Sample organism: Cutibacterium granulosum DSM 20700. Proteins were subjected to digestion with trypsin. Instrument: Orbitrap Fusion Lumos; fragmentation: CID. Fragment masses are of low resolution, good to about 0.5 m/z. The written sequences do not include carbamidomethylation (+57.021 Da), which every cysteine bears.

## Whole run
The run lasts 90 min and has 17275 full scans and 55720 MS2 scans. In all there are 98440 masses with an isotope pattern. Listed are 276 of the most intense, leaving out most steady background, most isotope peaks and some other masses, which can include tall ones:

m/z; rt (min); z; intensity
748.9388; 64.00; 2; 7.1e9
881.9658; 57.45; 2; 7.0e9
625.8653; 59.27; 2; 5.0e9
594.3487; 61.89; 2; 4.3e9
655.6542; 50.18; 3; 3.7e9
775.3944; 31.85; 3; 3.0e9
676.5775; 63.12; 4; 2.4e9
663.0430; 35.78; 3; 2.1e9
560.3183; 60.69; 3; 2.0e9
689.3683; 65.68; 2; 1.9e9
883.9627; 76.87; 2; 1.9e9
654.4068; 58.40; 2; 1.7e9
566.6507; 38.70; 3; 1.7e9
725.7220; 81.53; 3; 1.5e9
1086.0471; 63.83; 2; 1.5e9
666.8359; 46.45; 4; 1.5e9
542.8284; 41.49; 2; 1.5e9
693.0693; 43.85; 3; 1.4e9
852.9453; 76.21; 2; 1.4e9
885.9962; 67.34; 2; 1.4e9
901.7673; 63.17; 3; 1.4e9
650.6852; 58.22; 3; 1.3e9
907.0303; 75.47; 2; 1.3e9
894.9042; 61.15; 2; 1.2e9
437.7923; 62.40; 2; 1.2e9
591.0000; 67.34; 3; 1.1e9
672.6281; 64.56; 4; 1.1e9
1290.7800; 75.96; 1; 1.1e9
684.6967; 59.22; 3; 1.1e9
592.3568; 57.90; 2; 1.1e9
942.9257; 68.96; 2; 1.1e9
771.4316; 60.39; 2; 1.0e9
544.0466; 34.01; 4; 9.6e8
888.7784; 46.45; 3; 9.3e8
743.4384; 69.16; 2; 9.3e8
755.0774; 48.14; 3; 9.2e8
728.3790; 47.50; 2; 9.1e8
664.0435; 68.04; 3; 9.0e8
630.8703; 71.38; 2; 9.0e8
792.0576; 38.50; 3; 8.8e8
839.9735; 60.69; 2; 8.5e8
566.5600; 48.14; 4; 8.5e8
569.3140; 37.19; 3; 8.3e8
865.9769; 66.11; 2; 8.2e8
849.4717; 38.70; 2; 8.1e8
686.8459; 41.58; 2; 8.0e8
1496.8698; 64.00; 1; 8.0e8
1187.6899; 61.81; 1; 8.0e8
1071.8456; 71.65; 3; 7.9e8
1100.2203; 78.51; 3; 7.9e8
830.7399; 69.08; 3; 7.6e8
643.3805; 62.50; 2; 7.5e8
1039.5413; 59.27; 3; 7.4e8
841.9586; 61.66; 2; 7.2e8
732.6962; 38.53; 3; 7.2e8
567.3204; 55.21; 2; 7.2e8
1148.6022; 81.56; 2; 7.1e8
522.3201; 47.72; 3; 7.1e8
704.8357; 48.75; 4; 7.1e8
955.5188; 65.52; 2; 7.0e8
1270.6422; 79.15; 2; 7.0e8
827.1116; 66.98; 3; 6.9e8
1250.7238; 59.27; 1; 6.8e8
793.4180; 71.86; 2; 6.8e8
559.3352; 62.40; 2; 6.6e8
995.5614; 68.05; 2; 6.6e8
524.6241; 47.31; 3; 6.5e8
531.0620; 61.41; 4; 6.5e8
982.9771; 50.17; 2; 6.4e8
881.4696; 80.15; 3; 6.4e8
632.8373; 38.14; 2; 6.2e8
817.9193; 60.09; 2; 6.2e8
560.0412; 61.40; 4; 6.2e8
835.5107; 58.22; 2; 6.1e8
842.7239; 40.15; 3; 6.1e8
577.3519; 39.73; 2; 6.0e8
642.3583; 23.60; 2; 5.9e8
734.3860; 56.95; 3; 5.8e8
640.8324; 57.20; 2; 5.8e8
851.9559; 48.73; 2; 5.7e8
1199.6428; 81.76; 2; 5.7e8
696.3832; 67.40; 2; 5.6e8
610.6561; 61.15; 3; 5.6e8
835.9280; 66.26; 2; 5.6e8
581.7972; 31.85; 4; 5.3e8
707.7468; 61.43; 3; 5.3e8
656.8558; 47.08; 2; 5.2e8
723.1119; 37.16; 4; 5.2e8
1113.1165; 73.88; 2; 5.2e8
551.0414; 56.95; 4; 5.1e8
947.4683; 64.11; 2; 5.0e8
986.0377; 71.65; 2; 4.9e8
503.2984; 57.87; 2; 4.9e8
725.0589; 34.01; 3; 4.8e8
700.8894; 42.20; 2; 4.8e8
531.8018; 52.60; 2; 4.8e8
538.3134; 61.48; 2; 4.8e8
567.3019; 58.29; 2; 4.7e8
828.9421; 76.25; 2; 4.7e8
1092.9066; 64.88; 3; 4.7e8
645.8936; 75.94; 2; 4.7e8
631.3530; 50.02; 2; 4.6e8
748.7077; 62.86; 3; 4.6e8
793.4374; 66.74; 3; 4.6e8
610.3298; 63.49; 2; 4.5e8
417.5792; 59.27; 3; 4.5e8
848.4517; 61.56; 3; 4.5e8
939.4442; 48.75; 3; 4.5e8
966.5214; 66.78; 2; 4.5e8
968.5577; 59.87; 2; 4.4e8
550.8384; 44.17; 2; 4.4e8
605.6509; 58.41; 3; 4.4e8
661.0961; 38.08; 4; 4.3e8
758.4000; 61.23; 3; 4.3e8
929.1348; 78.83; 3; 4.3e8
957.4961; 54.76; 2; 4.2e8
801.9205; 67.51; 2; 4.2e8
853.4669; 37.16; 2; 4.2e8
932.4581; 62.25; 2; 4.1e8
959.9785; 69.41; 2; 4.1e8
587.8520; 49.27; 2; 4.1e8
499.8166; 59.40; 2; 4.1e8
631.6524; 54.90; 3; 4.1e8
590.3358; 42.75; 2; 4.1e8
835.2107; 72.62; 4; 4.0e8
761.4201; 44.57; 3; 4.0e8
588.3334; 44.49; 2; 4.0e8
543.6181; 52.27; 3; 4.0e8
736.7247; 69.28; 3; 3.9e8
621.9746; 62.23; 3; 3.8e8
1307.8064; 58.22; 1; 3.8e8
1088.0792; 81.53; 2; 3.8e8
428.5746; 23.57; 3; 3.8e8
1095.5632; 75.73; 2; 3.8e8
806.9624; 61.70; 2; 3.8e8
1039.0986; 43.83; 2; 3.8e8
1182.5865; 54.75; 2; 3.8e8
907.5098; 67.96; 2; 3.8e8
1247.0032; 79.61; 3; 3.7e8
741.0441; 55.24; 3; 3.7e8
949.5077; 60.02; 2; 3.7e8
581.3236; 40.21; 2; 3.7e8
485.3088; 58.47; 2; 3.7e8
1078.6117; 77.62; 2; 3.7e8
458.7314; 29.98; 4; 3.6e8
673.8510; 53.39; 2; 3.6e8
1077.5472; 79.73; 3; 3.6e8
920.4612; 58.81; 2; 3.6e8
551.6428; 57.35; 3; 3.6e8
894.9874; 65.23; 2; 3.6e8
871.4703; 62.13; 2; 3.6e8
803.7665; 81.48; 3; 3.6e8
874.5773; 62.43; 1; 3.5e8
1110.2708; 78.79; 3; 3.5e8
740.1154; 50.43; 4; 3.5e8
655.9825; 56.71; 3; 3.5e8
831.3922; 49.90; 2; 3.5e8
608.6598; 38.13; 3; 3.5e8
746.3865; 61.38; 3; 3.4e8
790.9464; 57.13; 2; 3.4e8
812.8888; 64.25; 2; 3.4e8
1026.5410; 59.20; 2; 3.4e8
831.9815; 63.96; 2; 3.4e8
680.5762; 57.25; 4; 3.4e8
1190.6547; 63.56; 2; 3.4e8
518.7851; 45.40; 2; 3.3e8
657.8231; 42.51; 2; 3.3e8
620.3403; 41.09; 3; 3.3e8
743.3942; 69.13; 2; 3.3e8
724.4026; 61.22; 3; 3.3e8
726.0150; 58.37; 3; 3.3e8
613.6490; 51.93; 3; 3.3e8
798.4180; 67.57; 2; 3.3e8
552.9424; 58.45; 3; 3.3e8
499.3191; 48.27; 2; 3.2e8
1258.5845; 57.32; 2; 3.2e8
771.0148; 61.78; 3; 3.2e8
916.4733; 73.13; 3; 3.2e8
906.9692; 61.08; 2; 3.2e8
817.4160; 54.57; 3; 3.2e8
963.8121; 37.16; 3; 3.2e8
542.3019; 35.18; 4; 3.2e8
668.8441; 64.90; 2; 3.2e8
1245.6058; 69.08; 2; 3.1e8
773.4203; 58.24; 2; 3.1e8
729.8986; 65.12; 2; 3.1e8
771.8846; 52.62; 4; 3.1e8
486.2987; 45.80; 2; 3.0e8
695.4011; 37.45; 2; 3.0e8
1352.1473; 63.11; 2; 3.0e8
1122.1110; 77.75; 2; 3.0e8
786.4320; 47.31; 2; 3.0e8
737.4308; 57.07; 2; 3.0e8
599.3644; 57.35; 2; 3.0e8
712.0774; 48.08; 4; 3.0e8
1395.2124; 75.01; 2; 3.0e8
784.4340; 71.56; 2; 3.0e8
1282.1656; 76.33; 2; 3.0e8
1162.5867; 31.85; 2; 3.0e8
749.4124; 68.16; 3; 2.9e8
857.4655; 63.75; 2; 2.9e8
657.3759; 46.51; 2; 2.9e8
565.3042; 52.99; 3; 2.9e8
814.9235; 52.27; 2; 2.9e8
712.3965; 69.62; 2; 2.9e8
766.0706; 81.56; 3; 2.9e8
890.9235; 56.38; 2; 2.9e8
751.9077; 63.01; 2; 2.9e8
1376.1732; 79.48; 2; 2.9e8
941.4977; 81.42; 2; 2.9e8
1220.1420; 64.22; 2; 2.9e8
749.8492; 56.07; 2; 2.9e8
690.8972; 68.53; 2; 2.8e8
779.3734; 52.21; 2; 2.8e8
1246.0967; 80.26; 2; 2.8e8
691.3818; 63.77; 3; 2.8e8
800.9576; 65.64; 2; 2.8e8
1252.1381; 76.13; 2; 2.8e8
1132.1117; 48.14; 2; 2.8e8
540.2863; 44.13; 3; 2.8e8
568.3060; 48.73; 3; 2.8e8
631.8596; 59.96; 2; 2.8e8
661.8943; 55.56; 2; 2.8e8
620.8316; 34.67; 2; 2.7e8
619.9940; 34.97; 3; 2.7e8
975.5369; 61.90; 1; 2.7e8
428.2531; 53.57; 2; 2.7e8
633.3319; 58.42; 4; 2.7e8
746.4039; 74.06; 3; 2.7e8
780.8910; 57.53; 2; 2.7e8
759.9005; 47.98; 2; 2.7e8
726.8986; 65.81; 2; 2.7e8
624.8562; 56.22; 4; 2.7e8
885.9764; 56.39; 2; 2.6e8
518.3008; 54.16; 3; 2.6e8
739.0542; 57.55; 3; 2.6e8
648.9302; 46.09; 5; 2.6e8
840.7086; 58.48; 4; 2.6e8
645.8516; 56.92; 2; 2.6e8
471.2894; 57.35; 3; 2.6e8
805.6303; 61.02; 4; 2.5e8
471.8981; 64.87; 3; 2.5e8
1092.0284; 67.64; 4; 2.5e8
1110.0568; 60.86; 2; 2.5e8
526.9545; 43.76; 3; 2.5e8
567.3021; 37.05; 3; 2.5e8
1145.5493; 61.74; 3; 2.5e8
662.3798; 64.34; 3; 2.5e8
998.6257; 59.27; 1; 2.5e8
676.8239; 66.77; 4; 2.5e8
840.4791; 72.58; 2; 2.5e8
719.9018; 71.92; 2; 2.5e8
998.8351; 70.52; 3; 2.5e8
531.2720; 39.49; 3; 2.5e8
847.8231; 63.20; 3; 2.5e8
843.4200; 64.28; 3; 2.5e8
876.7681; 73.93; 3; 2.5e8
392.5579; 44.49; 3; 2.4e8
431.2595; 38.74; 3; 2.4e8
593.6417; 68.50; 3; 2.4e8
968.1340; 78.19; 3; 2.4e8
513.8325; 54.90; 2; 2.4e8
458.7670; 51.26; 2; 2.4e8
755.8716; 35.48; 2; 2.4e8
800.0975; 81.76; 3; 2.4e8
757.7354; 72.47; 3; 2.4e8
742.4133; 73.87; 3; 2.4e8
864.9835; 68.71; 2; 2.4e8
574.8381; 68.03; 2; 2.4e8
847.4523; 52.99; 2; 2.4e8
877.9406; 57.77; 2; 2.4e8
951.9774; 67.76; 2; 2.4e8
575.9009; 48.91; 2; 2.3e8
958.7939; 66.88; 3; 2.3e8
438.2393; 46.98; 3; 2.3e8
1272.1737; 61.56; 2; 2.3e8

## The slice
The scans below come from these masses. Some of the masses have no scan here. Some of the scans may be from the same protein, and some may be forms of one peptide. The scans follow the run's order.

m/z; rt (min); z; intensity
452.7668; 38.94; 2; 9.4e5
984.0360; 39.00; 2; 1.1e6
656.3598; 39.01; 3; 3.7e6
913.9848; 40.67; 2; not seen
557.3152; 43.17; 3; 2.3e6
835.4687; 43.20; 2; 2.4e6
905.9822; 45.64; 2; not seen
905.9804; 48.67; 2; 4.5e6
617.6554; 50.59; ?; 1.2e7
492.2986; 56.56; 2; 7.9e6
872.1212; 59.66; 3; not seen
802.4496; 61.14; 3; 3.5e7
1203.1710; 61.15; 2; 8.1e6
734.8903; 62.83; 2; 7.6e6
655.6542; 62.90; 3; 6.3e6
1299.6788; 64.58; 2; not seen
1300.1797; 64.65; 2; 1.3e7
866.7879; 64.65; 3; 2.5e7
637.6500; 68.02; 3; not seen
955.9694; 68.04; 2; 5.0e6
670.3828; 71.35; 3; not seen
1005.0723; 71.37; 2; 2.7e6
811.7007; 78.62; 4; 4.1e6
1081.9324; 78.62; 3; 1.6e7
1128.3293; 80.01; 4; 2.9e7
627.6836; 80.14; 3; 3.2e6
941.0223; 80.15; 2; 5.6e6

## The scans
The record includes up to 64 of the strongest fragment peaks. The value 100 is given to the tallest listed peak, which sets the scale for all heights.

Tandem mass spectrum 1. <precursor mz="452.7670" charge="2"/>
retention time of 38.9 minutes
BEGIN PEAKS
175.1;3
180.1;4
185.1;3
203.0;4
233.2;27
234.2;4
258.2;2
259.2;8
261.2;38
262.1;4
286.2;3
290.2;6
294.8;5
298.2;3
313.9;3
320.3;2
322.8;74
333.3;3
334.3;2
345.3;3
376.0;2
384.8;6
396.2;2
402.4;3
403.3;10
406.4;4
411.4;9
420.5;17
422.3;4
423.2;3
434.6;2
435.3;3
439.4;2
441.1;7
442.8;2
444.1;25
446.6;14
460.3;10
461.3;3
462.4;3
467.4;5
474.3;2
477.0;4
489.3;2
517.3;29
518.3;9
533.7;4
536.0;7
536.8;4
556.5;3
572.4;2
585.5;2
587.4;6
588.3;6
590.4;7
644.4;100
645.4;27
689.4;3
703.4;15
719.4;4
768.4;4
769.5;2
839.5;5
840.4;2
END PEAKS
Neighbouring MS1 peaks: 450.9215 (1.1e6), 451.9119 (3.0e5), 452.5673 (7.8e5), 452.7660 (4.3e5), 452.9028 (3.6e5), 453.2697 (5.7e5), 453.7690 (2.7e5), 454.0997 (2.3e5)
Annotated peaks:
mz,ion
175.1,y1
233.2,a2
261.2,b2
322.8,y6 2+
333.3,y3
444.1,parent-H2O 2+
572.4,b5
644.4,y6
645.4,y6 isotope
Proposed peptide: LFPTIASR
Est. probability: 85%
Competing matches: anything else, probability 15%
Protein: Amine oxidase domain-containing protein (L860_12805, A0A9X5LRW5)

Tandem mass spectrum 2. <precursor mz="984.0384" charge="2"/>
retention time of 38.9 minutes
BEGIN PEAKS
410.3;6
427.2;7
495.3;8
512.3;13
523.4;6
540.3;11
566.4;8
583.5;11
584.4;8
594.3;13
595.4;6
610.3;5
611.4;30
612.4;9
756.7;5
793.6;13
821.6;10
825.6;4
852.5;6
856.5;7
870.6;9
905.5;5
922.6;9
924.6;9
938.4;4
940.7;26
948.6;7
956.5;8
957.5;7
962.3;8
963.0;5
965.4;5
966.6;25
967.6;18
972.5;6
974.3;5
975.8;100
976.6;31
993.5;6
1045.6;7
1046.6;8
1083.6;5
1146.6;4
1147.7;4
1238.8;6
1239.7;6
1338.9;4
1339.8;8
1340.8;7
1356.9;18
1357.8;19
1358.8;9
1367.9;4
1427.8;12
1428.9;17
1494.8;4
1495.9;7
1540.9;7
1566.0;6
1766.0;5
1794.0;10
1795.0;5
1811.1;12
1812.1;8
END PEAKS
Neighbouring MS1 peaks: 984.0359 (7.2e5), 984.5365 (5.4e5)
Annotated peaks:
mz,ion
410.3,b4-NH3
427.2,b4
512.3,a5
523.4,b5-NH3
540.3,b5
583.5,a6 or y5-H2O
611.4,b6
612.4,b6 isotope
793.6,a8
821.6,b8
905.5,b9-NH3
922.6,b9
956.5,y9-H2O
993.5,b10
1045.6,y10
1146.6,y11
1238.8,b13
1339.8,y13-NH3
1340.8,y13-NH3 isotope
1356.9,y13
1427.8,y14
1494.8,b15
1540.9,y15
1566.0,b16
1794.0,y18-NH3
1795.0,y18-NH3 isotope
1811.1,y18
1812.1,y18 isotope
Proposed peptide: RGVNLAPITAGGMQQAQVR
Est. probability: 99%
Competing matches: none in contention
Protein: cysteine desulfurase (H641_01823, U1F270)

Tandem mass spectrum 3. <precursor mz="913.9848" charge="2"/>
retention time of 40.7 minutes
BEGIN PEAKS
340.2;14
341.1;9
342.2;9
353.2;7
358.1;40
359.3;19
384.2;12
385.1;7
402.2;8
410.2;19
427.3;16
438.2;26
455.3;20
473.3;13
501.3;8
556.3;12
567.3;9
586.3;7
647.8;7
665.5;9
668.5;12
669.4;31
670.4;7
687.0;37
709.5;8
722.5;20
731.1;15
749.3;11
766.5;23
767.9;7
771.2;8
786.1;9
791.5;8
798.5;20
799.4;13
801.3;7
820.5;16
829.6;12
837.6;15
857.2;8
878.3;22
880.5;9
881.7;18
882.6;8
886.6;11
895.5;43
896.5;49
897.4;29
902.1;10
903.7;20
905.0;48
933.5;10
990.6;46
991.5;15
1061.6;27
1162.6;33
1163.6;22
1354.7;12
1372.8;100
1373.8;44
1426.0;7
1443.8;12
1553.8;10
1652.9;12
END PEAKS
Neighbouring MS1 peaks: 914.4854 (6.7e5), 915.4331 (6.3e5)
Annotated peaks:
mz,ion
384.2,b4
402.2,y3
427.3,a5
438.2,b5-NH3
455.3,b5
473.3,y4
665.5,b7
687.0,y13 2+
722.5,y14 2+
749.3,b8-NH3
766.5,b8
820.5,b9-NH3
837.6,b9
905.0,parent-H2O 2+
933.5,y8
990.6,y9
991.5,y9 isotope
1061.6,y10
1162.6,y11
1163.6,y11 isotope
1354.7,b14
1372.8,y13
1373.8,y13 isotope
1443.8,y14
1553.8,b16
1652.9,b17
Proposed peptide: GVNLAPITAGGM[+15.9949]QQAQVR
Est. probability: 99%
Competing matches: none in contention
Protein: cysteine desulfurase (H641_01823, U1F270)

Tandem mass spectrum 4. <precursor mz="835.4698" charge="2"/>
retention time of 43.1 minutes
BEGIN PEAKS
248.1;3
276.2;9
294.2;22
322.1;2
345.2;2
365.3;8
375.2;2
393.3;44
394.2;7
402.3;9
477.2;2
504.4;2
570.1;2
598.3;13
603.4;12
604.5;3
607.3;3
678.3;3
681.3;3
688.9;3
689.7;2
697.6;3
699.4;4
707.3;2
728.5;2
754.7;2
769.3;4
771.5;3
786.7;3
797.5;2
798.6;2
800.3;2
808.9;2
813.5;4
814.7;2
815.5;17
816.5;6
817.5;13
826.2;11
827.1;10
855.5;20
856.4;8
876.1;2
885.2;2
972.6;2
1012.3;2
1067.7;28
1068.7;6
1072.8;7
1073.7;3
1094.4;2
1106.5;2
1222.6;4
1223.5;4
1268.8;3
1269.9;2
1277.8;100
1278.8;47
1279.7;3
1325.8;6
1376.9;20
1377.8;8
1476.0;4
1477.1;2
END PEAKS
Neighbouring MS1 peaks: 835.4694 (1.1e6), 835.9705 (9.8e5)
Annotated peaks:
mz,ion
248.1,y2
276.2,b3-H2O
294.2,b3
345.2,y3
365.3,a4
375.2,b4-H2O
393.3,b4
394.2,b4 isotope
402.3,y4
598.3,y6
603.4,b6
604.5,b6 isotope
688.9,y14 2+
699.4,y7
797.5,b8-H2O
798.6,y8
815.5,b8
816.5,b8 isotope
826.2,parent-H2O 2+
855.5,y9
856.4,y9 isotope
1067.7,y11
1068.7,y11 isotope
1268.8,b13
1269.9,b13 isotope
1277.8,y13
1278.8,y13 isotope
1325.8,b14
1376.9,y14
1377.8,y14 isotope
1476.0,y15
1477.1,y15 isotope
Proposed peptide: HGVVPLPDGVTPVGPTK
Est. probability: 99%
Competing matches: none in contention
Protein: Amine oxidase domain-containing protein (L860_12805, A0A9X5LRW5)

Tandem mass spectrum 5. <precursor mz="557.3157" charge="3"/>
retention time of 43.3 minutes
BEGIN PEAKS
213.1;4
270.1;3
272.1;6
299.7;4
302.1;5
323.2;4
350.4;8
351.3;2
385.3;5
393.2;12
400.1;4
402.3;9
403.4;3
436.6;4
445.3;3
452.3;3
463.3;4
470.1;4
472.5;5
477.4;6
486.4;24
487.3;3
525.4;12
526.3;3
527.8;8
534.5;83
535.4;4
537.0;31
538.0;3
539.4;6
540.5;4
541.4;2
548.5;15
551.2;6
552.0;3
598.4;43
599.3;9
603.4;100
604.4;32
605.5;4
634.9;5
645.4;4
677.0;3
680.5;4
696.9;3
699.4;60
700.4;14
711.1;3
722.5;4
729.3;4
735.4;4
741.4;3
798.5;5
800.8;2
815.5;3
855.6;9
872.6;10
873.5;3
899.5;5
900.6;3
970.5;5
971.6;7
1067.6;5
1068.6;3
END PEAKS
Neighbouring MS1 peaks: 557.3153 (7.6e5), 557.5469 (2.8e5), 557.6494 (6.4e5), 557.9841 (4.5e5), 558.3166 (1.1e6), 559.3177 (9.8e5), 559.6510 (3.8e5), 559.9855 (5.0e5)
Same neutral mass as scan 4, in a different charge state and at about the same time. Recurring here: that scan's b6, b8, y4, y6, y7, y8, y9 and y11.
Annotated peaks:
mz,ion
299.7,y6 2+
393.2,b4
402.3,y4
403.4,y4 isotope
486.4,b10 2+
525.4,y11-H2O 2+
527.8,b11-H2O 2+
534.5,y11 2+
537.0,b11 2+
598.4,y6
599.3,y6 isotope
603.4,b6
604.4,b6 isotope
634.9,b13 2+
699.4,y7
798.5,y8
815.5,b8
855.6,y9
872.6,b9
873.5,b9 isotope
970.5,y10
971.6,b10
1067.6,y11
1068.6,y11 isotope
Proposed peptide: HGVVPLPDGVTPVGPTK
Est. probability: 99%
Competing matches: none in contention
Protein: Amine oxidase domain-containing protein (L860_12805, A0A9X5LRW5)

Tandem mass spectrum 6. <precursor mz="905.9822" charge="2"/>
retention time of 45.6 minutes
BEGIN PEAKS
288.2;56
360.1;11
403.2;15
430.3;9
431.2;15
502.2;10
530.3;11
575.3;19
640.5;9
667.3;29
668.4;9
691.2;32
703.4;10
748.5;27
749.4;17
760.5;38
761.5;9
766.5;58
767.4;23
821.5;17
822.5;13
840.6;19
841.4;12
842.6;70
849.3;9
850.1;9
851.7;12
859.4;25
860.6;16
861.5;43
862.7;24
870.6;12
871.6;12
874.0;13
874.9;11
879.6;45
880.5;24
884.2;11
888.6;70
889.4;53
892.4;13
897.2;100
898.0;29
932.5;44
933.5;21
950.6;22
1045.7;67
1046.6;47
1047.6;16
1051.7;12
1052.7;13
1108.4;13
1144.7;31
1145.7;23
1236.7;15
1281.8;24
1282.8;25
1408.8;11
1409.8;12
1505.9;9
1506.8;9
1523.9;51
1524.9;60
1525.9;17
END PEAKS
Compared with scan 2, this peptide measures about 156.11 Da lighter. Recurring here: that scan's y10. Moved by the same mass: that scan's b9 to 766.5 (b8 here), b16 to 1409.8 (b15 here).
Annotated peaks:
mz,ion
748.5,b8-H2O
766.5,b8
767.4,b8 isotope
842.6,y7-H2O
897.2,parent-H2O 2+
1045.7,y10
1046.6,y10 isotope
1409.8,b15
Proposed peptide: GVNLAPITAGGMQQAQVR
Est. probability: 60%
Competing matches: anything else, probability 40%
Protein: cysteine desulfurase (H641_01823, U1F270), if the peptide is right

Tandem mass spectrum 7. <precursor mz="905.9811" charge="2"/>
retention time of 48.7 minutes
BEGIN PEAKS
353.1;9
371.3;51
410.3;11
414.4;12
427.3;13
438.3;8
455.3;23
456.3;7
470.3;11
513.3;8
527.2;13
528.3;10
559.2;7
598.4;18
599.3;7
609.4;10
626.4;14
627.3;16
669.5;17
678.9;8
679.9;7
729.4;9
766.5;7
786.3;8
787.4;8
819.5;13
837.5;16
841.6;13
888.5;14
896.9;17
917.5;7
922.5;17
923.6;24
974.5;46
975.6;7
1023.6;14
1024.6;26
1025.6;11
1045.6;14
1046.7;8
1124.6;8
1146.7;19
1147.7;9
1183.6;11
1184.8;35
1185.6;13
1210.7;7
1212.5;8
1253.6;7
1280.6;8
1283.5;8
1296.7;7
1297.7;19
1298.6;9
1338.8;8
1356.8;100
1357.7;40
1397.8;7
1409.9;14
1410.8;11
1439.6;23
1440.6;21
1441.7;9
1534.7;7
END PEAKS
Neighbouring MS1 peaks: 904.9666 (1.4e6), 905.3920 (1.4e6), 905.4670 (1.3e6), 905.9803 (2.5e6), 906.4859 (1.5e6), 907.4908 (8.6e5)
Compared with scan 3, this peptide measures about 16.01 Da lighter. The peaks in common include scan 3's b5, b8 and b9. Moved by the same mass: scan 3's b14 to 1338.8, y8 to 917.5, y9 to 974.5, y10 to 1045.6, y11 to 1146.7.
Annotated peaks:
mz,ion
427.3,a5
438.3,b5-NH3
455.3,b5
678.9,y13 2+
729.4,y6
766.5,b8
837.5,b9
917.5,y8
923.6,a11
974.5,y9
975.6,y9 isotope
1045.6,y10
1046.7,y10 isotope
1146.7,y11
1147.7,y11 isotope
1210.7,b13
1338.8,b14
1356.8,y13
1357.7,y13 isotope
1409.9,b15 or y14-H2O
Proposed peptide: GVNLAPITAGGMQQAQVR
Est. probability: 98%
Competing matches: none in contention
Protein: cysteine desulfurase (H641_01823, U1F270)

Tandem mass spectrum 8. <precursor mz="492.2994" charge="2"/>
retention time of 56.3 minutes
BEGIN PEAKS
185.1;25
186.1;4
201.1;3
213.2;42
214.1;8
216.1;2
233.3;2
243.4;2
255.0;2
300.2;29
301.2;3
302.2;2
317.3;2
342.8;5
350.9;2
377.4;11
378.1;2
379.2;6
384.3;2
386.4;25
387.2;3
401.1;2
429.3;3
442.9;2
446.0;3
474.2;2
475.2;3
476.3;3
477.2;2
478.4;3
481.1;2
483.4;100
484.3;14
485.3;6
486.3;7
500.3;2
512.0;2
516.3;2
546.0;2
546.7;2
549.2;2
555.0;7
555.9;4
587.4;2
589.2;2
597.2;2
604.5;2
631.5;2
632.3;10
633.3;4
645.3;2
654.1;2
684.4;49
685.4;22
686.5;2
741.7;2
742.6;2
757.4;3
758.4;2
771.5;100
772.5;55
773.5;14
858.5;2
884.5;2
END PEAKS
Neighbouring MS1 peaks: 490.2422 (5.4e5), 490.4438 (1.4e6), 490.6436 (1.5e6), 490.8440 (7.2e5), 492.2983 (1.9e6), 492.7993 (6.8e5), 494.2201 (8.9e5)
Annotated peaks:
mz,ion
185.1,a2
213.2,b2
300.2,b3
342.8,y6 2+
377.4,y7-H2O 2+
379.2,b4-H2O
386.4,y7 2+
442.9,y8 2+
483.4,parent-H2O 2+
587.4,y5
684.4,y6
685.4,y6 isotope
771.5,y7
772.5,y7 isotope
884.5,y8
Proposed peptide: VLSPADLLR
Est. probability: 99%
Competing matches: none in contention
Protein: Amine oxidase domain-containing protein (L860_12805, A0A9X5LRW5)

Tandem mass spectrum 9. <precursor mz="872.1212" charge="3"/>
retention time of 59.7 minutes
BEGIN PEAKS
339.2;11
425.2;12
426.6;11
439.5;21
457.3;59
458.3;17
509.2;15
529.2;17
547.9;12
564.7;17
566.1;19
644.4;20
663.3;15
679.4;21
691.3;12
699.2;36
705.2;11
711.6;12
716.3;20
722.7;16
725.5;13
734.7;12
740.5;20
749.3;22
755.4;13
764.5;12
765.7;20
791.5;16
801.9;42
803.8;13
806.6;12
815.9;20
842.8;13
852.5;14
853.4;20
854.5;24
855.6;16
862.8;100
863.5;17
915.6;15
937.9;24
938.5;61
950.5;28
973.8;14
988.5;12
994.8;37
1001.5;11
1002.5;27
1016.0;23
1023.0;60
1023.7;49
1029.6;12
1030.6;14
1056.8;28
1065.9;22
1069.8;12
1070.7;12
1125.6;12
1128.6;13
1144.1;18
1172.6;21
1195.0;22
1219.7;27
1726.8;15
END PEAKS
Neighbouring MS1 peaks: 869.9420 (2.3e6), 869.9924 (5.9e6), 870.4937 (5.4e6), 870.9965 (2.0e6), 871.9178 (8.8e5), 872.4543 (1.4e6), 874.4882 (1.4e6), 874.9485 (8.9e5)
Annotated peaks:
mz,ion
457.3,b4
458.3,b4 isotope
644.4,y6-H2O
699.2,y13 2+
734.7,b13 2+
740.5,b7
815.9,y15 2+
937.9,y17 2+
994.8,y18 2+
1023.0,y19 2+
1128.6,y11-H2O
1144.1,y21 2+
1195.0,y22 2+
Proposed peptide: LITELGLDESM[+15.9949]IHPTQGTSLLSSR
Est. probability: 90%
Competing matches: none in contention
Protein: Amine oxidase domain-containing protein (L860_12805, A0A9X5LRW5)

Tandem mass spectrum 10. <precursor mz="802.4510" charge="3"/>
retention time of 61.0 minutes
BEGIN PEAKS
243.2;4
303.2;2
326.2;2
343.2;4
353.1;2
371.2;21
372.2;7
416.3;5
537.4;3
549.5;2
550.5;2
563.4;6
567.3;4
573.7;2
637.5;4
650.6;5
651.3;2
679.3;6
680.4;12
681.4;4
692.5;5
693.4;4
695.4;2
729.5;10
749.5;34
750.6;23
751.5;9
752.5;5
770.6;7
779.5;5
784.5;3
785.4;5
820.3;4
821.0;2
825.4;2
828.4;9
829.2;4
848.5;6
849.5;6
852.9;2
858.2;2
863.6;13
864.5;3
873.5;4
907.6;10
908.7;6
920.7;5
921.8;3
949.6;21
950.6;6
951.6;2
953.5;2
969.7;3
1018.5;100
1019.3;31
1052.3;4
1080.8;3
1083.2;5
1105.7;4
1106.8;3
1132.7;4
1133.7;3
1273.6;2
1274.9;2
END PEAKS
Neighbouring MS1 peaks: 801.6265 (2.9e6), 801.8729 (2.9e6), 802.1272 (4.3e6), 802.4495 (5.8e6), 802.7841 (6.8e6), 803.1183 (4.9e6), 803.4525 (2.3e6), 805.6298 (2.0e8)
Annotated peaks:
mz,ion
303.2,y3
371.2,b4
372.2,b4 isotope
416.3,y4
563.4,y5
567.3,b6
637.5,y13 2+
680.4,b7
681.4,b7 isotope
749.5,y7
779.5,b16 2+
828.4,y16 2+
848.5,y8
863.6,y17 2+
907.6,b9
908.7,b9 isotope
949.6,y9
950.6,y9 isotope
969.7,y19 2+
1018.5,y20 2+
1052.3,b21 2+
1080.8,b22 2+
1105.7,y11
1106.8,y11 isotope
1132.7,b11
1133.7,b11 isotope
Proposed peptide: AGLEPVLARPQPAGVTVGEFIGAR
Est. probability: 99%
Competing matches: none in contention
Protein: Amine oxidase domain-containing protein (L860_12805, A0A9X5LRW5)

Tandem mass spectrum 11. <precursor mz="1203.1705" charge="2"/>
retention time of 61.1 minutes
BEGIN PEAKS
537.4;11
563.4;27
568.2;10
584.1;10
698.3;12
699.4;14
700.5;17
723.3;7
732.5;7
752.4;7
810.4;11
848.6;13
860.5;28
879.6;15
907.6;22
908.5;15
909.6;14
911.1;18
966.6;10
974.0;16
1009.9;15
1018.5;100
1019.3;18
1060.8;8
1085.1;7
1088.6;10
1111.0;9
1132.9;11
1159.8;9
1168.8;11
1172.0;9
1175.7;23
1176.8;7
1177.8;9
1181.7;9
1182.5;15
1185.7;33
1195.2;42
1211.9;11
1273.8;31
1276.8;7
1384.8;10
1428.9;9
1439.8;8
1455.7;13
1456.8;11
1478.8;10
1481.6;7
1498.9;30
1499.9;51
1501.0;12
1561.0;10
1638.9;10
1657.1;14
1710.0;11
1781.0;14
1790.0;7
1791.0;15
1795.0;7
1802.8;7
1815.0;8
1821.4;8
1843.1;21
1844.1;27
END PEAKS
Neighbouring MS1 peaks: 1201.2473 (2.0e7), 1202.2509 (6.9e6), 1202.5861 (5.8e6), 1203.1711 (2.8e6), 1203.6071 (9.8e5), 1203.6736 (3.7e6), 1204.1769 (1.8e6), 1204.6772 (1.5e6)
Same neutral mass as scan 10, at another charge and at about the same time. The peaks in common include that scan's b9, b11, y5, y8 and y20 2+.
Annotated peaks:
mz,ion
563.4,y5
732.5,y7-NH3
848.6,y8
879.6,a9
907.6,b9
908.5,b9 isotope
1018.5,y20 2+
1132.9,b11
1273.8,y13
1428.9,a15
1439.8,b15-NH3
1498.9,y15
1657.1,b17
1815.0,a19
1843.1,b19
1844.1,b19 isotope
Proposed peptide: AGLEPVLARPQPAGVTVGEFIGAR
Est. probability: 90%
Competing matches: none in contention
Protein: Amine oxidase domain-containing protein (L860_12805, A0A9X5LRW5)

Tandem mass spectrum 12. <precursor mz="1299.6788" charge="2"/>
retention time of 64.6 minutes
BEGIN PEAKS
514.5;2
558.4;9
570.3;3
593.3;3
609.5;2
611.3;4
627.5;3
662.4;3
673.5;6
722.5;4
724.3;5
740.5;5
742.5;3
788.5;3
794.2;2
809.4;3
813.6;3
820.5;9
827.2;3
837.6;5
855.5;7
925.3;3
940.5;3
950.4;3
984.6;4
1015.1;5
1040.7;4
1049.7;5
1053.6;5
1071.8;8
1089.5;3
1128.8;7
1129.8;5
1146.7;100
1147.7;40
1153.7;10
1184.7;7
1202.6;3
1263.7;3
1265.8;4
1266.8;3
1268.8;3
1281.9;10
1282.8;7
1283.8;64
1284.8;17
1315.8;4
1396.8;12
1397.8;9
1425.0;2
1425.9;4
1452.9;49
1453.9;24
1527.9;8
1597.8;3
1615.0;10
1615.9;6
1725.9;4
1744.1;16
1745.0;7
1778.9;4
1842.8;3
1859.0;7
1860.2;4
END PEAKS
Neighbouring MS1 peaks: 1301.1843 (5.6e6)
Annotated peaks:
mz,ion
558.4,y5-NH3
570.3,b5
609.5,b6-H2O
627.5,b6
662.4,y6
722.5,b7-H2O
740.5,b7
820.5,y8
837.6,b8-H2O
855.5,b8
984.6,b9
1015.1,y19 2+
1049.7,y10
1053.6,b10-H2O
1071.8,b10 or y20 2+
1128.8,y11-H2O
1146.7,y11
1147.7,y11 isotope
1184.7,b11-H2O
1202.6,b11
1265.8,y12-H2O
1283.8,y12
1284.8,y12 isotope
1315.8,b12
1396.8,y13
1397.8,y13 isotope
1452.9,b13
1453.9,b13 isotope
1527.9,y14
1615.0,y15
1615.9,y15 isotope
1725.9,y16-H2O
1744.1,y16
1745.0,y16 isotope
1778.9,b16
1859.0,y17
1860.2,y17 isotope
Proposed peptide: LITELGLDESMIHPTQGTSLLSSR
Est. probability: 99%
Competing matches: none in contention
Protein: Amine oxidase domain-containing protein (L860_12805, A0A9X5LRW5)

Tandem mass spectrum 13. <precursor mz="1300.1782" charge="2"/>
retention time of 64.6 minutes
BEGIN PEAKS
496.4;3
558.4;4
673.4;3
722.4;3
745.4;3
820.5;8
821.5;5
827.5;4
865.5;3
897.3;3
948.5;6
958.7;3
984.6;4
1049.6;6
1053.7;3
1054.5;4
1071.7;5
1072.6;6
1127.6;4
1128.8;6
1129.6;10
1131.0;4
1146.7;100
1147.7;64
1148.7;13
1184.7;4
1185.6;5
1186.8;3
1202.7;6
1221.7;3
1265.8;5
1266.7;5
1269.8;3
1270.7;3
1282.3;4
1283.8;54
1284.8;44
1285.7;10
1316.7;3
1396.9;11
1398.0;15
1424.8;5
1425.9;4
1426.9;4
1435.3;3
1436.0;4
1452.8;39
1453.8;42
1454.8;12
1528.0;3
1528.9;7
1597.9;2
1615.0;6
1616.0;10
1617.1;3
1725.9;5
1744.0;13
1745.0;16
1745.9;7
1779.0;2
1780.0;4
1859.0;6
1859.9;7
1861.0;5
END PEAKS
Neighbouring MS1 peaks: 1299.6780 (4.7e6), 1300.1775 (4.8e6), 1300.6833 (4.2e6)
Annotated peaks:
mz,ion
558.4,y5-NH3
820.5,y8
821.5,y8 isotope
827.5,a8
948.5,y9
984.6,b9
1049.6,y10
1053.7,b10-H2O
1071.7,b10
1129.6,y11-NH3
1146.7,y11
1147.7,y11 isotope
1184.7,b11-H2O
1185.6,b11-NH3
1202.7,b11
1265.8,y12-H2O
1266.7,y12-NH3
1283.8,y12
1284.8,y12 isotope
1396.9,y13
1424.8,a13
1452.8,b13
1453.8,b13 isotope
1528.0,y14
1597.9,y15-NH3
1615.0,y15
1725.9,y16-H2O
1744.0,y16
1745.0,y16 isotope
1779.0,b16
1859.0,y17
1859.9,y17 isotope
Proposed peptide: LITELGLDESMIHPTQGTSLLSSR isolated at M+1
Est. probability: 90%
Competing matches: none in contention
Protein: Amine oxidase domain-containing protein (L860_12805, A0A9X5LRW5)

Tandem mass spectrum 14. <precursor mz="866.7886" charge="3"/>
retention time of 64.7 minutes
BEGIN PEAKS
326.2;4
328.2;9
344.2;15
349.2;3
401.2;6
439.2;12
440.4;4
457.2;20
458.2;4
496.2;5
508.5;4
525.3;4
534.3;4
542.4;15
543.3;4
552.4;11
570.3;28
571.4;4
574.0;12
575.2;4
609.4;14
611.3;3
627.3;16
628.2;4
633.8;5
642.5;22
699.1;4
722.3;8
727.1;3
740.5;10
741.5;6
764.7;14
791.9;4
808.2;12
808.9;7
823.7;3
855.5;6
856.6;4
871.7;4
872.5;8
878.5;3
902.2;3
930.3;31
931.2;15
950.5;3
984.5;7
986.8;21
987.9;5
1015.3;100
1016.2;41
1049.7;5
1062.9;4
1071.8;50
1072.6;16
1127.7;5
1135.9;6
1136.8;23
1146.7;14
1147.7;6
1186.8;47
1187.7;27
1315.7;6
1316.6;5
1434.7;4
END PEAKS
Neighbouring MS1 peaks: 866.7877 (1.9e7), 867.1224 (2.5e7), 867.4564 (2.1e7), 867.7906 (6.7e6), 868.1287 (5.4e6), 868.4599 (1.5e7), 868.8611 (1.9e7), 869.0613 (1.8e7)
The same neutral mass as scan 12, at another charge and at about the same time. Recurring here: that scan's b6, b7, b8, b9, b12, y10, y11 and y19 2+.
Annotated peaks:
mz,ion
328.2,b3
349.2,y3
439.2,b4-H2O
440.4,b4-H2O isotope
457.2,b4
458.2,b4 isotope
525.3,y10 2+
542.4,a5
552.4,b5-H2O
570.3,b5
571.4,b5 isotope
574.0,y11 2+
609.4,b6-H2O
627.3,b6
628.2,b6 isotope
642.5,y12 2+
699.1,y13 2+
727.1,b13 2+
740.5,b7
741.5,b7 isotope
764.7,y14 2+
808.2,y15 2+
855.5,b8
856.6,b8 isotope
872.5,y16 2+
930.3,y17 2+
984.5,b9
986.8,y18 2+
1015.3,y19 2+
1049.7,y10
1071.8,y20 2+
1146.7,y11
1147.7,y11 isotope
1186.8,y22 2+
1315.7,b12
1316.6,b12 isotope
1434.7,b13-H2O
Proposed peptide: LITELGLDESMIHPTQGTSLLSSR
Est. probability: 99%
Competing matches: none in contention
Protein: Amine oxidase domain-containing protein (L860_12805, A0A9X5LRW5)

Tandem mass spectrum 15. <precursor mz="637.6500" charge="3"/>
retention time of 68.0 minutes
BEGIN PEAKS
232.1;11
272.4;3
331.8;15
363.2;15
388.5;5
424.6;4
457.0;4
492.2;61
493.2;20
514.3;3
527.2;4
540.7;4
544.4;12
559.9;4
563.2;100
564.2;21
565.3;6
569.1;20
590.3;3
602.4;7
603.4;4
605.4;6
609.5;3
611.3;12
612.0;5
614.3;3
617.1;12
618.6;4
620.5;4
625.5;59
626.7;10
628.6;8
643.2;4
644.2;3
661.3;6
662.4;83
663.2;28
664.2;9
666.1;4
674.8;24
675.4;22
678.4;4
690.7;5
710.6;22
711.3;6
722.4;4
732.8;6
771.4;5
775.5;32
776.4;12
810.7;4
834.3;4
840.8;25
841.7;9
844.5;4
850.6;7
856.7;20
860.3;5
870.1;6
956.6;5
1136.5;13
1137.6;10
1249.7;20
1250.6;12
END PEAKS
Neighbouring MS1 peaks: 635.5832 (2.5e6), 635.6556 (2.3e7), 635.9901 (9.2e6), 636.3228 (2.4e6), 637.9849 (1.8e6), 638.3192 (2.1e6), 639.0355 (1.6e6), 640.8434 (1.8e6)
Annotated peaks:
mz,ion
232.1,y2
331.8,y6 2+
363.2,y3
492.2,y4
493.2,y4 isotope
514.3,b4
559.9,b9-H2O 2+
563.2,y5
564.2,y5 isotope
569.1,b9 2+
625.5,b10 2+
662.4,y6
663.2,y6 isotope
674.8,b11 2+
710.6,b12 2+
771.4,b6
775.5,y7
776.4,y7 isotope
840.8,b14 2+
856.7,y14 2+
1136.5,b9
1137.6,b9 isotope
1249.7,b10
1250.6,b10 isotope
Proposed peptide: AQWQAWHDLIVAEMGR
Est. probability: 99%
Competing matches: none in contention
Protein: cysteine desulfurase (H641_01823, U1F270)

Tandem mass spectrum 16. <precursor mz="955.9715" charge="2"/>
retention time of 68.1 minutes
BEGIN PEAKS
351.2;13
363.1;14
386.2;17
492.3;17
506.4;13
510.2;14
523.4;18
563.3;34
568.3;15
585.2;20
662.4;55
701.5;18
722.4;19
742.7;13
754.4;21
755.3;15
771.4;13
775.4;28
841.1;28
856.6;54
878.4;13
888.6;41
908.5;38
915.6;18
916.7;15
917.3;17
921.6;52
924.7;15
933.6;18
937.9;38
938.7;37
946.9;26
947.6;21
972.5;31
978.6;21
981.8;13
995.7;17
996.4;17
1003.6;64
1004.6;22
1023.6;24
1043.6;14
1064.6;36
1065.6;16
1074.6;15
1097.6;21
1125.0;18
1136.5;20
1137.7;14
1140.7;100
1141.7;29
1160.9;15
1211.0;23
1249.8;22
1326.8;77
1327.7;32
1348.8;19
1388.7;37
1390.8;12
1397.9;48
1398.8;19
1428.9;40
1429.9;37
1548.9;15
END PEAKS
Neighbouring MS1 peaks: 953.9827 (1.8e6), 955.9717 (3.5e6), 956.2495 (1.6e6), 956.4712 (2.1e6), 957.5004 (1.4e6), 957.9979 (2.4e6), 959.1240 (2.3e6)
Same neutral mass as scan 15, at another charge and at about the same time. Shared peaks include that scan's b9, b10, y3, y4, y5, y6, y7 and y14 2+.
Annotated peaks:
mz,ion
363.1,y3
386.2,b3
492.3,y4
563.3,y5
568.3,b5-NH3
662.4,y6
754.4,b6-NH3
771.4,b6
775.4,y7
856.6,y14 2+
888.6,y8
908.5,b7
946.9,parent-H2O 2+
1003.6,y9
1004.6,y9 isotope
1023.6,b8
1136.5,b9
1137.7,b9 isotope
1140.7,y10
1141.7,y10 isotope
1249.8,b10
1326.8,y11
1327.7,y11 isotope
1348.8,b11
1397.9,y12
1398.8,y12 isotope
1548.9,b13
Proposed peptide: AQWQAWHDLIVAEMGR
Est. probability: 99%
Competing matches: none in contention
Protein: cysteine desulfurase (H641_01823, U1F270)

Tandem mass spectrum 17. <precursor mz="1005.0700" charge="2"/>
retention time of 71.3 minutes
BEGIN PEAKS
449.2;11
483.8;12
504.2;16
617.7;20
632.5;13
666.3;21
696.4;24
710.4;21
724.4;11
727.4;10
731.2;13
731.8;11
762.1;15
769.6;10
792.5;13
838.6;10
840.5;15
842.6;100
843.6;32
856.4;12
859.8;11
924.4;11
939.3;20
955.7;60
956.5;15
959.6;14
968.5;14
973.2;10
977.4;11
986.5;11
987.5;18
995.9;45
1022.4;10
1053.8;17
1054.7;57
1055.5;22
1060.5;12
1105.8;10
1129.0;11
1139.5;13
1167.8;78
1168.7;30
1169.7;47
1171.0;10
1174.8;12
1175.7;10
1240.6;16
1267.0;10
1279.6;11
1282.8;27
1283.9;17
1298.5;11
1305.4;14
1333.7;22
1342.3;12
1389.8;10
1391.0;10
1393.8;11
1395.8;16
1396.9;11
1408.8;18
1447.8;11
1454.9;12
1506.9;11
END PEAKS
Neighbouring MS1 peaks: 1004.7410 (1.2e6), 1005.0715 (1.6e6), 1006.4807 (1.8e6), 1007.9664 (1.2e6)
Annotated peaks:
mz,ion
504.2,y4
710.4,b6-NH3
840.5,b7
842.6,y8
843.6,y8 isotope
955.7,y9
995.9,parent-H2O 2+
1054.7,y10 or b9
1167.8,b10
1168.7,b10 isotope
1169.7,y11
1282.8,y12
1283.9,y12 isotope
1395.8,y13
1396.9,y13 isotope
1506.9,y14-NH3
Proposed peptide: KDIEQLLDVLPGAIETVR
Est. probability: 99%
Competing matches: none in contention
Protein: cysteine desulfurase (H641_01823, U1F270)

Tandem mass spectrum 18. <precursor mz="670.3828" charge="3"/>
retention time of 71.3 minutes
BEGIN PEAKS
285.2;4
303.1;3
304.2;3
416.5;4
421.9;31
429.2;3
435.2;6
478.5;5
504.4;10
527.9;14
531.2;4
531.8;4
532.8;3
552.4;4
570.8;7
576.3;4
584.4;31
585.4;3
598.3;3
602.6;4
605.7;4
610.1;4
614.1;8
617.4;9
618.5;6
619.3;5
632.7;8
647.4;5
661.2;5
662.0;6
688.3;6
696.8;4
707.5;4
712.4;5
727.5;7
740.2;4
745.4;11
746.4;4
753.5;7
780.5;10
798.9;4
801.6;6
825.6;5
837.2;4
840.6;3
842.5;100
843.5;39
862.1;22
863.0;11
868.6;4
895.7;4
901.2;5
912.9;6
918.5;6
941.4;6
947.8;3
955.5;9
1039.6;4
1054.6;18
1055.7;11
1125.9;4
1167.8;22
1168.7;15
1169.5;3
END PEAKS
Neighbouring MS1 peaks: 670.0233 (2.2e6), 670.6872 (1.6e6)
Same neutral mass as scan 17, at another charge and at about the same time. Recurring here: that scan's b7, b10, y4 and y8.
Annotated peaks:
mz,ion
421.9,y8 2+
504.4,y4
527.9,y10 2+ or b9 2+
584.4,b10 2+
617.4,y5
632.7,b11 2+ or y12-H2O 2+
745.4,y7
746.4,y7 isotope
840.6,b7
842.5,y8
843.5,y8 isotope
868.6,b16 2+
955.5,b8 or y9
1054.6,y10 or b9
1167.8,b10
1168.7,b10 isotope
Proposed peptide: KDIEQLLDVLPGAIETVR
Est. probability: 99%
Competing matches: none in contention
Protein: cysteine desulfurase (H641_01823, U1F270)

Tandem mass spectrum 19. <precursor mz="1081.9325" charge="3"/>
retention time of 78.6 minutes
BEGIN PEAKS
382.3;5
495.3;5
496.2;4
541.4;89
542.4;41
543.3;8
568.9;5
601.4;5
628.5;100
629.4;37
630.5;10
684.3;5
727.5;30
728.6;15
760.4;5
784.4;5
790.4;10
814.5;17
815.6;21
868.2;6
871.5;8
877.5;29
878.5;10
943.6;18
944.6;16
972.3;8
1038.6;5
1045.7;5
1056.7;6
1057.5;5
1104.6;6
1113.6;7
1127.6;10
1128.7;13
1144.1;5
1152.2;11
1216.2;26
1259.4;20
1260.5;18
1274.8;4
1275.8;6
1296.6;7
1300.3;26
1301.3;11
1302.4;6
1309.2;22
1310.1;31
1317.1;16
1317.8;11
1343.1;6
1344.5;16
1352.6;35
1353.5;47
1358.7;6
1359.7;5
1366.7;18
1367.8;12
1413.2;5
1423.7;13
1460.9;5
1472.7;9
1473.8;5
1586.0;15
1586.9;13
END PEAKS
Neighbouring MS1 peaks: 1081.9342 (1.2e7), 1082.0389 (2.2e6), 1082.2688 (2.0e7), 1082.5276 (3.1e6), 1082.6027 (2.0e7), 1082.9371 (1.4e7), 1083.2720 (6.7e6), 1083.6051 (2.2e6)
Annotated peaks:
mz,ion
382.3,b5-H2O
495.3,b6-H2O
541.4,y5
542.4,y5 isotope
628.5,y6
629.4,y6 isotope
727.5,y7 or b8
814.5,y8
943.6,y9
1038.6,y10-H2O
1056.7,y10
1104.6,y22 2+
1127.6,y11
1259.4,y25 2+ or b26 2+
1274.8,y12
1309.2,b27 2+
1317.1,y26 2+
1352.6,b28 2+
1366.7,y27 2+
Proposed peptide: GVATAIVDPLVGAIHAADINAFALESVSPGLVR
Est. probability: 90%
Competing matches: none in contention
Protein: Amine oxidase domain-containing protein (L860_12805, A0A9X5LRW5)

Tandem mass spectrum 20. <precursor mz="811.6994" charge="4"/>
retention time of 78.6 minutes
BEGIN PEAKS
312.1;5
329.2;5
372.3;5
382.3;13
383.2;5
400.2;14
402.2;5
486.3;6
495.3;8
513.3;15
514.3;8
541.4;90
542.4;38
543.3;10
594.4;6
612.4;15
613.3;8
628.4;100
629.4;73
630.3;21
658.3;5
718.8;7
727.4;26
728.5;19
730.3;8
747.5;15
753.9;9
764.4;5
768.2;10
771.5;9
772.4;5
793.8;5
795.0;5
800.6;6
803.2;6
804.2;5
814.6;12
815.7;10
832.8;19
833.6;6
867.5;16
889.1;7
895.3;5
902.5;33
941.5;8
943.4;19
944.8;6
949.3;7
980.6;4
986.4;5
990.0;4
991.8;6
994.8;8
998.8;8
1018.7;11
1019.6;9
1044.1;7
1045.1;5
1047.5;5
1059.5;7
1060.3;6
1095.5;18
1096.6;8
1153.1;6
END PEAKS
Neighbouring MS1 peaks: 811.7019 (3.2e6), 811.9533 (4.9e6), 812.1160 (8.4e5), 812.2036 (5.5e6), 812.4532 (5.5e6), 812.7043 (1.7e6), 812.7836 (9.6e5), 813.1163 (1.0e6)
Same neutral mass as scan 19, in a different charge state and at about the same time. Shared peaks include scan 19's y5, y6 and y8.
Annotated peaks:
mz,ion
329.2,b4
372.3,a5
382.3,b5-H2O
383.2,b5-H2O isotope
400.2,b5
495.3,b6-H2O
513.3,b6
541.4,y5
542.4,y5 isotope
594.4,b7-H2O
612.4,b7
628.4,y6
727.4,y7 or b8
814.6,y8
941.5,b20-NH3 2+ or b20-H2O 2+
Proposed peptide: GVATAIVDPLVGAIHAADINAFALESVSPGLVR
Est. probability: 90%
Competing matches: none in contention
Protein: Amine oxidase domain-containing protein (L860_12805, A0A9X5LRW5)

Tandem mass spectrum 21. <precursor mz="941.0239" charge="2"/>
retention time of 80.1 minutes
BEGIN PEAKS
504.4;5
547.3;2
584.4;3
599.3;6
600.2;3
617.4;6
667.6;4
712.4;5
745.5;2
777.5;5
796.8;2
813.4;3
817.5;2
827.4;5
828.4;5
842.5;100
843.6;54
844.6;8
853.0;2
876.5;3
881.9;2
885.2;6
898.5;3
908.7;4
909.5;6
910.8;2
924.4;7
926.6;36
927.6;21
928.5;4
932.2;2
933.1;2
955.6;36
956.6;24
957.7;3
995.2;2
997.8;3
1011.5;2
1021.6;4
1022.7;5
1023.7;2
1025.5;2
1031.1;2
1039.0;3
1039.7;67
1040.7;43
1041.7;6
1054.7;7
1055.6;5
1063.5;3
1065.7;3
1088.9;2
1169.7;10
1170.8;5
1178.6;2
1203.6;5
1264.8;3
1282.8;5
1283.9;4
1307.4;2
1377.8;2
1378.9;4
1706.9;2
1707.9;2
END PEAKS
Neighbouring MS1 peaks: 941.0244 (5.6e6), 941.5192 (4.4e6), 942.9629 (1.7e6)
Against scan 17, this peptide measures about 128.09 Da lighter. Shared peaks include scan 17's y4, y8, y9, y11 and y12. Moved by the same mass: that scan's b7 to 712.4 (b6 here), b10 to 1039.7 (b9 here).
Annotated peaks:
mz,ion
504.4,y4
599.3,b5
600.2,b5 isotope
617.4,y5
712.4,b6
745.5,y7
827.4,b7
842.5,y8
843.6,y8 isotope
898.5,a8
908.7,b8-H2O
909.5,b8-NH3
926.6,b8
927.6,b8 isotope
932.2,parent-H2O 2+
955.6,y9
956.6,y9 isotope
1021.6,b9-H2O
1022.7,b9-NH3
1023.7,b9-NH3 isotope
1039.7,b9
1040.7,b9 isotope
1054.7,y10
1055.6,y10 isotope
1169.7,y11
1170.8,y11 isotope
1282.8,y12
1283.9,y12 isotope
1378.9,y13-NH3
1706.9,b16
1707.9,b16 isotope
Proposed peptide: DIEQLLDVLPGAIETVR
Est. probability: 99%
Competing matches: none in contention
Protein: cysteine desulfurase (H641_01823, U1F270)

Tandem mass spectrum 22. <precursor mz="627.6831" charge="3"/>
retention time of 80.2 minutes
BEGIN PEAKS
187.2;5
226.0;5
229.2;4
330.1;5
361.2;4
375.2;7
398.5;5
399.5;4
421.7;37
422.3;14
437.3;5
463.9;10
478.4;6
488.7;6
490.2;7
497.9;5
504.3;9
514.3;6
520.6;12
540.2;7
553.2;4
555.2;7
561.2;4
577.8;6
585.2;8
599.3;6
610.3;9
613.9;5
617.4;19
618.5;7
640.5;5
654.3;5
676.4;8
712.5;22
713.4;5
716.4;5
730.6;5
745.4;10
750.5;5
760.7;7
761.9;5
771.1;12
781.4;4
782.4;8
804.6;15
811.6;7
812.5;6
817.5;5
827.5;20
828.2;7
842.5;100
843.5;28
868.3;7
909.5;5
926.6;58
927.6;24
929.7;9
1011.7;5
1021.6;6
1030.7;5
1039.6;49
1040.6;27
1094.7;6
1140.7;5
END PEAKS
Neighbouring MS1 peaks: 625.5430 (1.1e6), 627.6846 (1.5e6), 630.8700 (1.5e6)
Same neutral mass as scan 21, in a different charge state and at about the same time. Recurring here: scan 21's b6, b7, b8, b9, y4, y5, y7 and y8.
Annotated peaks:
mz,ion
229.2,b2
375.2,y3
421.7,y8 2+
463.9,b8 2+
478.4,y9 2+
504.3,y4
520.6,b9 2+
599.3,b5
617.4,y5
618.5,y5 isotope
712.5,b6
713.4,b6 isotope
745.4,y7
804.6,b15 2+
827.5,b7
842.5,y8
843.5,y8 isotope
909.5,b8-NH3
926.6,b8
927.6,b8 isotope
1021.6,b9-H2O
1039.6,b9
1040.6,b9 isotope
Proposed peptide: DIEQLLDVLPGAIETVR
Est. probability: 99%
Competing matches: none in contention
Protein: cysteine desulfurase (H641_01823, U1F270)

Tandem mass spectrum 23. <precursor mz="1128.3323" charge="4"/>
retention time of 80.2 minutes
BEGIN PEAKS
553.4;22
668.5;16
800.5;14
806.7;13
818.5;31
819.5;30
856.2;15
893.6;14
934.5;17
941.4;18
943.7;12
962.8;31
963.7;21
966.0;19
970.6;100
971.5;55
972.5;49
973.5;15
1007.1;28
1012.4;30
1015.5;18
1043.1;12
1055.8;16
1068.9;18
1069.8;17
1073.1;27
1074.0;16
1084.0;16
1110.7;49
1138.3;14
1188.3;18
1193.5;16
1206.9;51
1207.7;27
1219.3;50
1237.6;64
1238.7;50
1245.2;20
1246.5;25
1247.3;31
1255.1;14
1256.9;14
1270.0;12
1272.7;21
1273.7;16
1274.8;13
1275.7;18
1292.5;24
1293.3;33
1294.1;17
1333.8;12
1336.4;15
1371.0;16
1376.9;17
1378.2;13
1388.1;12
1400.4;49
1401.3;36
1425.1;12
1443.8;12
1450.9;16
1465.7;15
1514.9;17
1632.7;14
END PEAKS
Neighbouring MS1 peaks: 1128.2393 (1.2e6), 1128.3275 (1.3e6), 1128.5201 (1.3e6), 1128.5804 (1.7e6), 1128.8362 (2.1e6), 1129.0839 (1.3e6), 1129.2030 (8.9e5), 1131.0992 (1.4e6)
Annotated peaks: -
Proposed peptide: unidentified

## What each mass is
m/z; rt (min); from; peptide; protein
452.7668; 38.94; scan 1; LFPTIASR; Amine oxidase domain-containing protein (A0A9X5LRW5)
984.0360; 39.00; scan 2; RGVNLAPITAGGMQQAQVR; cysteine desulfurase (U1F270)
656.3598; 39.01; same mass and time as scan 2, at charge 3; RGVNLAPITAGGMQQAQVR; cysteine desulfurase (U1F270)
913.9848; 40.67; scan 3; GVNLAPITAGGM[+15.9949]QQAQVR; cysteine desulfurase (U1F270)
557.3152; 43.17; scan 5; HGVVPLPDGVTPVGPTK; Amine oxidase domain-containing protein (A0A9X5LRW5)
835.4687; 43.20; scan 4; HGVVPLPDGVTPVGPTK; Amine oxidase domain-containing protein (A0A9X5LRW5)
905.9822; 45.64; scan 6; GVNLAPITAGGMQQAQVR (uncertain); cysteine desulfurase (U1F270), if the peptide is right
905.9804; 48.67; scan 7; GVNLAPITAGGMQQAQVR; cysteine desulfurase (U1F270)
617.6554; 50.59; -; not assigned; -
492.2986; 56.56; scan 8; VLSPADLLR; Amine oxidase domain-containing protein (A0A9X5LRW5)
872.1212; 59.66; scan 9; LITELGLDESM[+15.9949]IHPTQGTSLLSSR; Amine oxidase domain-containing protein (A0A9X5LRW5)
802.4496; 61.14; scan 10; AGLEPVLARPQPAGVTVGEFIGAR; Amine oxidase domain-containing protein (A0A9X5LRW5)
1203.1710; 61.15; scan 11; AGLEPVLARPQPAGVTVGEFIGAR; Amine oxidase domain-containing protein (A0A9X5LRW5)
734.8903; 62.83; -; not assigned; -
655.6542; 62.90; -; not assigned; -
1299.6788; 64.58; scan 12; LITELGLDESMIHPTQGTSLLSSR; Amine oxidase domain-containing protein (A0A9X5LRW5)
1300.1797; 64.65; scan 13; LITELGLDESMIHPTQGTSLLSSR isolated at M+1; Amine oxidase domain-containing protein (A0A9X5LRW5)
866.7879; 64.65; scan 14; LITELGLDESMIHPTQGTSLLSSR; Amine oxidase domain-containing protein (A0A9X5LRW5)
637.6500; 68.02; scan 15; AQWQAWHDLIVAEMGR; cysteine desulfurase (U1F270)
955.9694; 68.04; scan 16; AQWQAWHDLIVAEMGR; cysteine desulfurase (U1F270)
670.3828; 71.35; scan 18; KDIEQLLDVLPGAIETVR; cysteine desulfurase (U1F270)
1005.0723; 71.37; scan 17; KDIEQLLDVLPGAIETVR; cysteine desulfurase (U1F270)
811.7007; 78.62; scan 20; GVATAIVDPLVGAIHAADINAFALESVSPGLVR; Amine oxidase domain-containing protein (A0A9X5LRW5)
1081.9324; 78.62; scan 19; GVATAIVDPLVGAIHAADINAFALESVSPGLVR; Amine oxidase domain-containing protein (A0A9X5LRW5)
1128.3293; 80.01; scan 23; not assigned; -
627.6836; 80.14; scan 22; DIEQLLDVLPGAIETVR; cysteine desulfurase (U1F270)
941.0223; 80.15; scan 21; DIEQLLDVLPGAIETVR; cysteine desulfurase (U1F270)

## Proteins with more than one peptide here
- Scans 1, 4, 5, 8, 9, 10, 11, 12, 13, 14, 19 and 20: 6 peptides of Amine oxidase domain-containing protein (L860_12805, A0A9X5LRW5). These scans cover residues 63-144 and 148-180 of its 514 residues.
- Scans 2, 3, 7, 15, 16, 17, 18, 21 and 22: 5 peptides of cysteine desulfurase (H641_01823, U1F270). These scans cover residues 235-253, 281-296 and 378-395 of its 398 residues. Scan 6 may belong here too.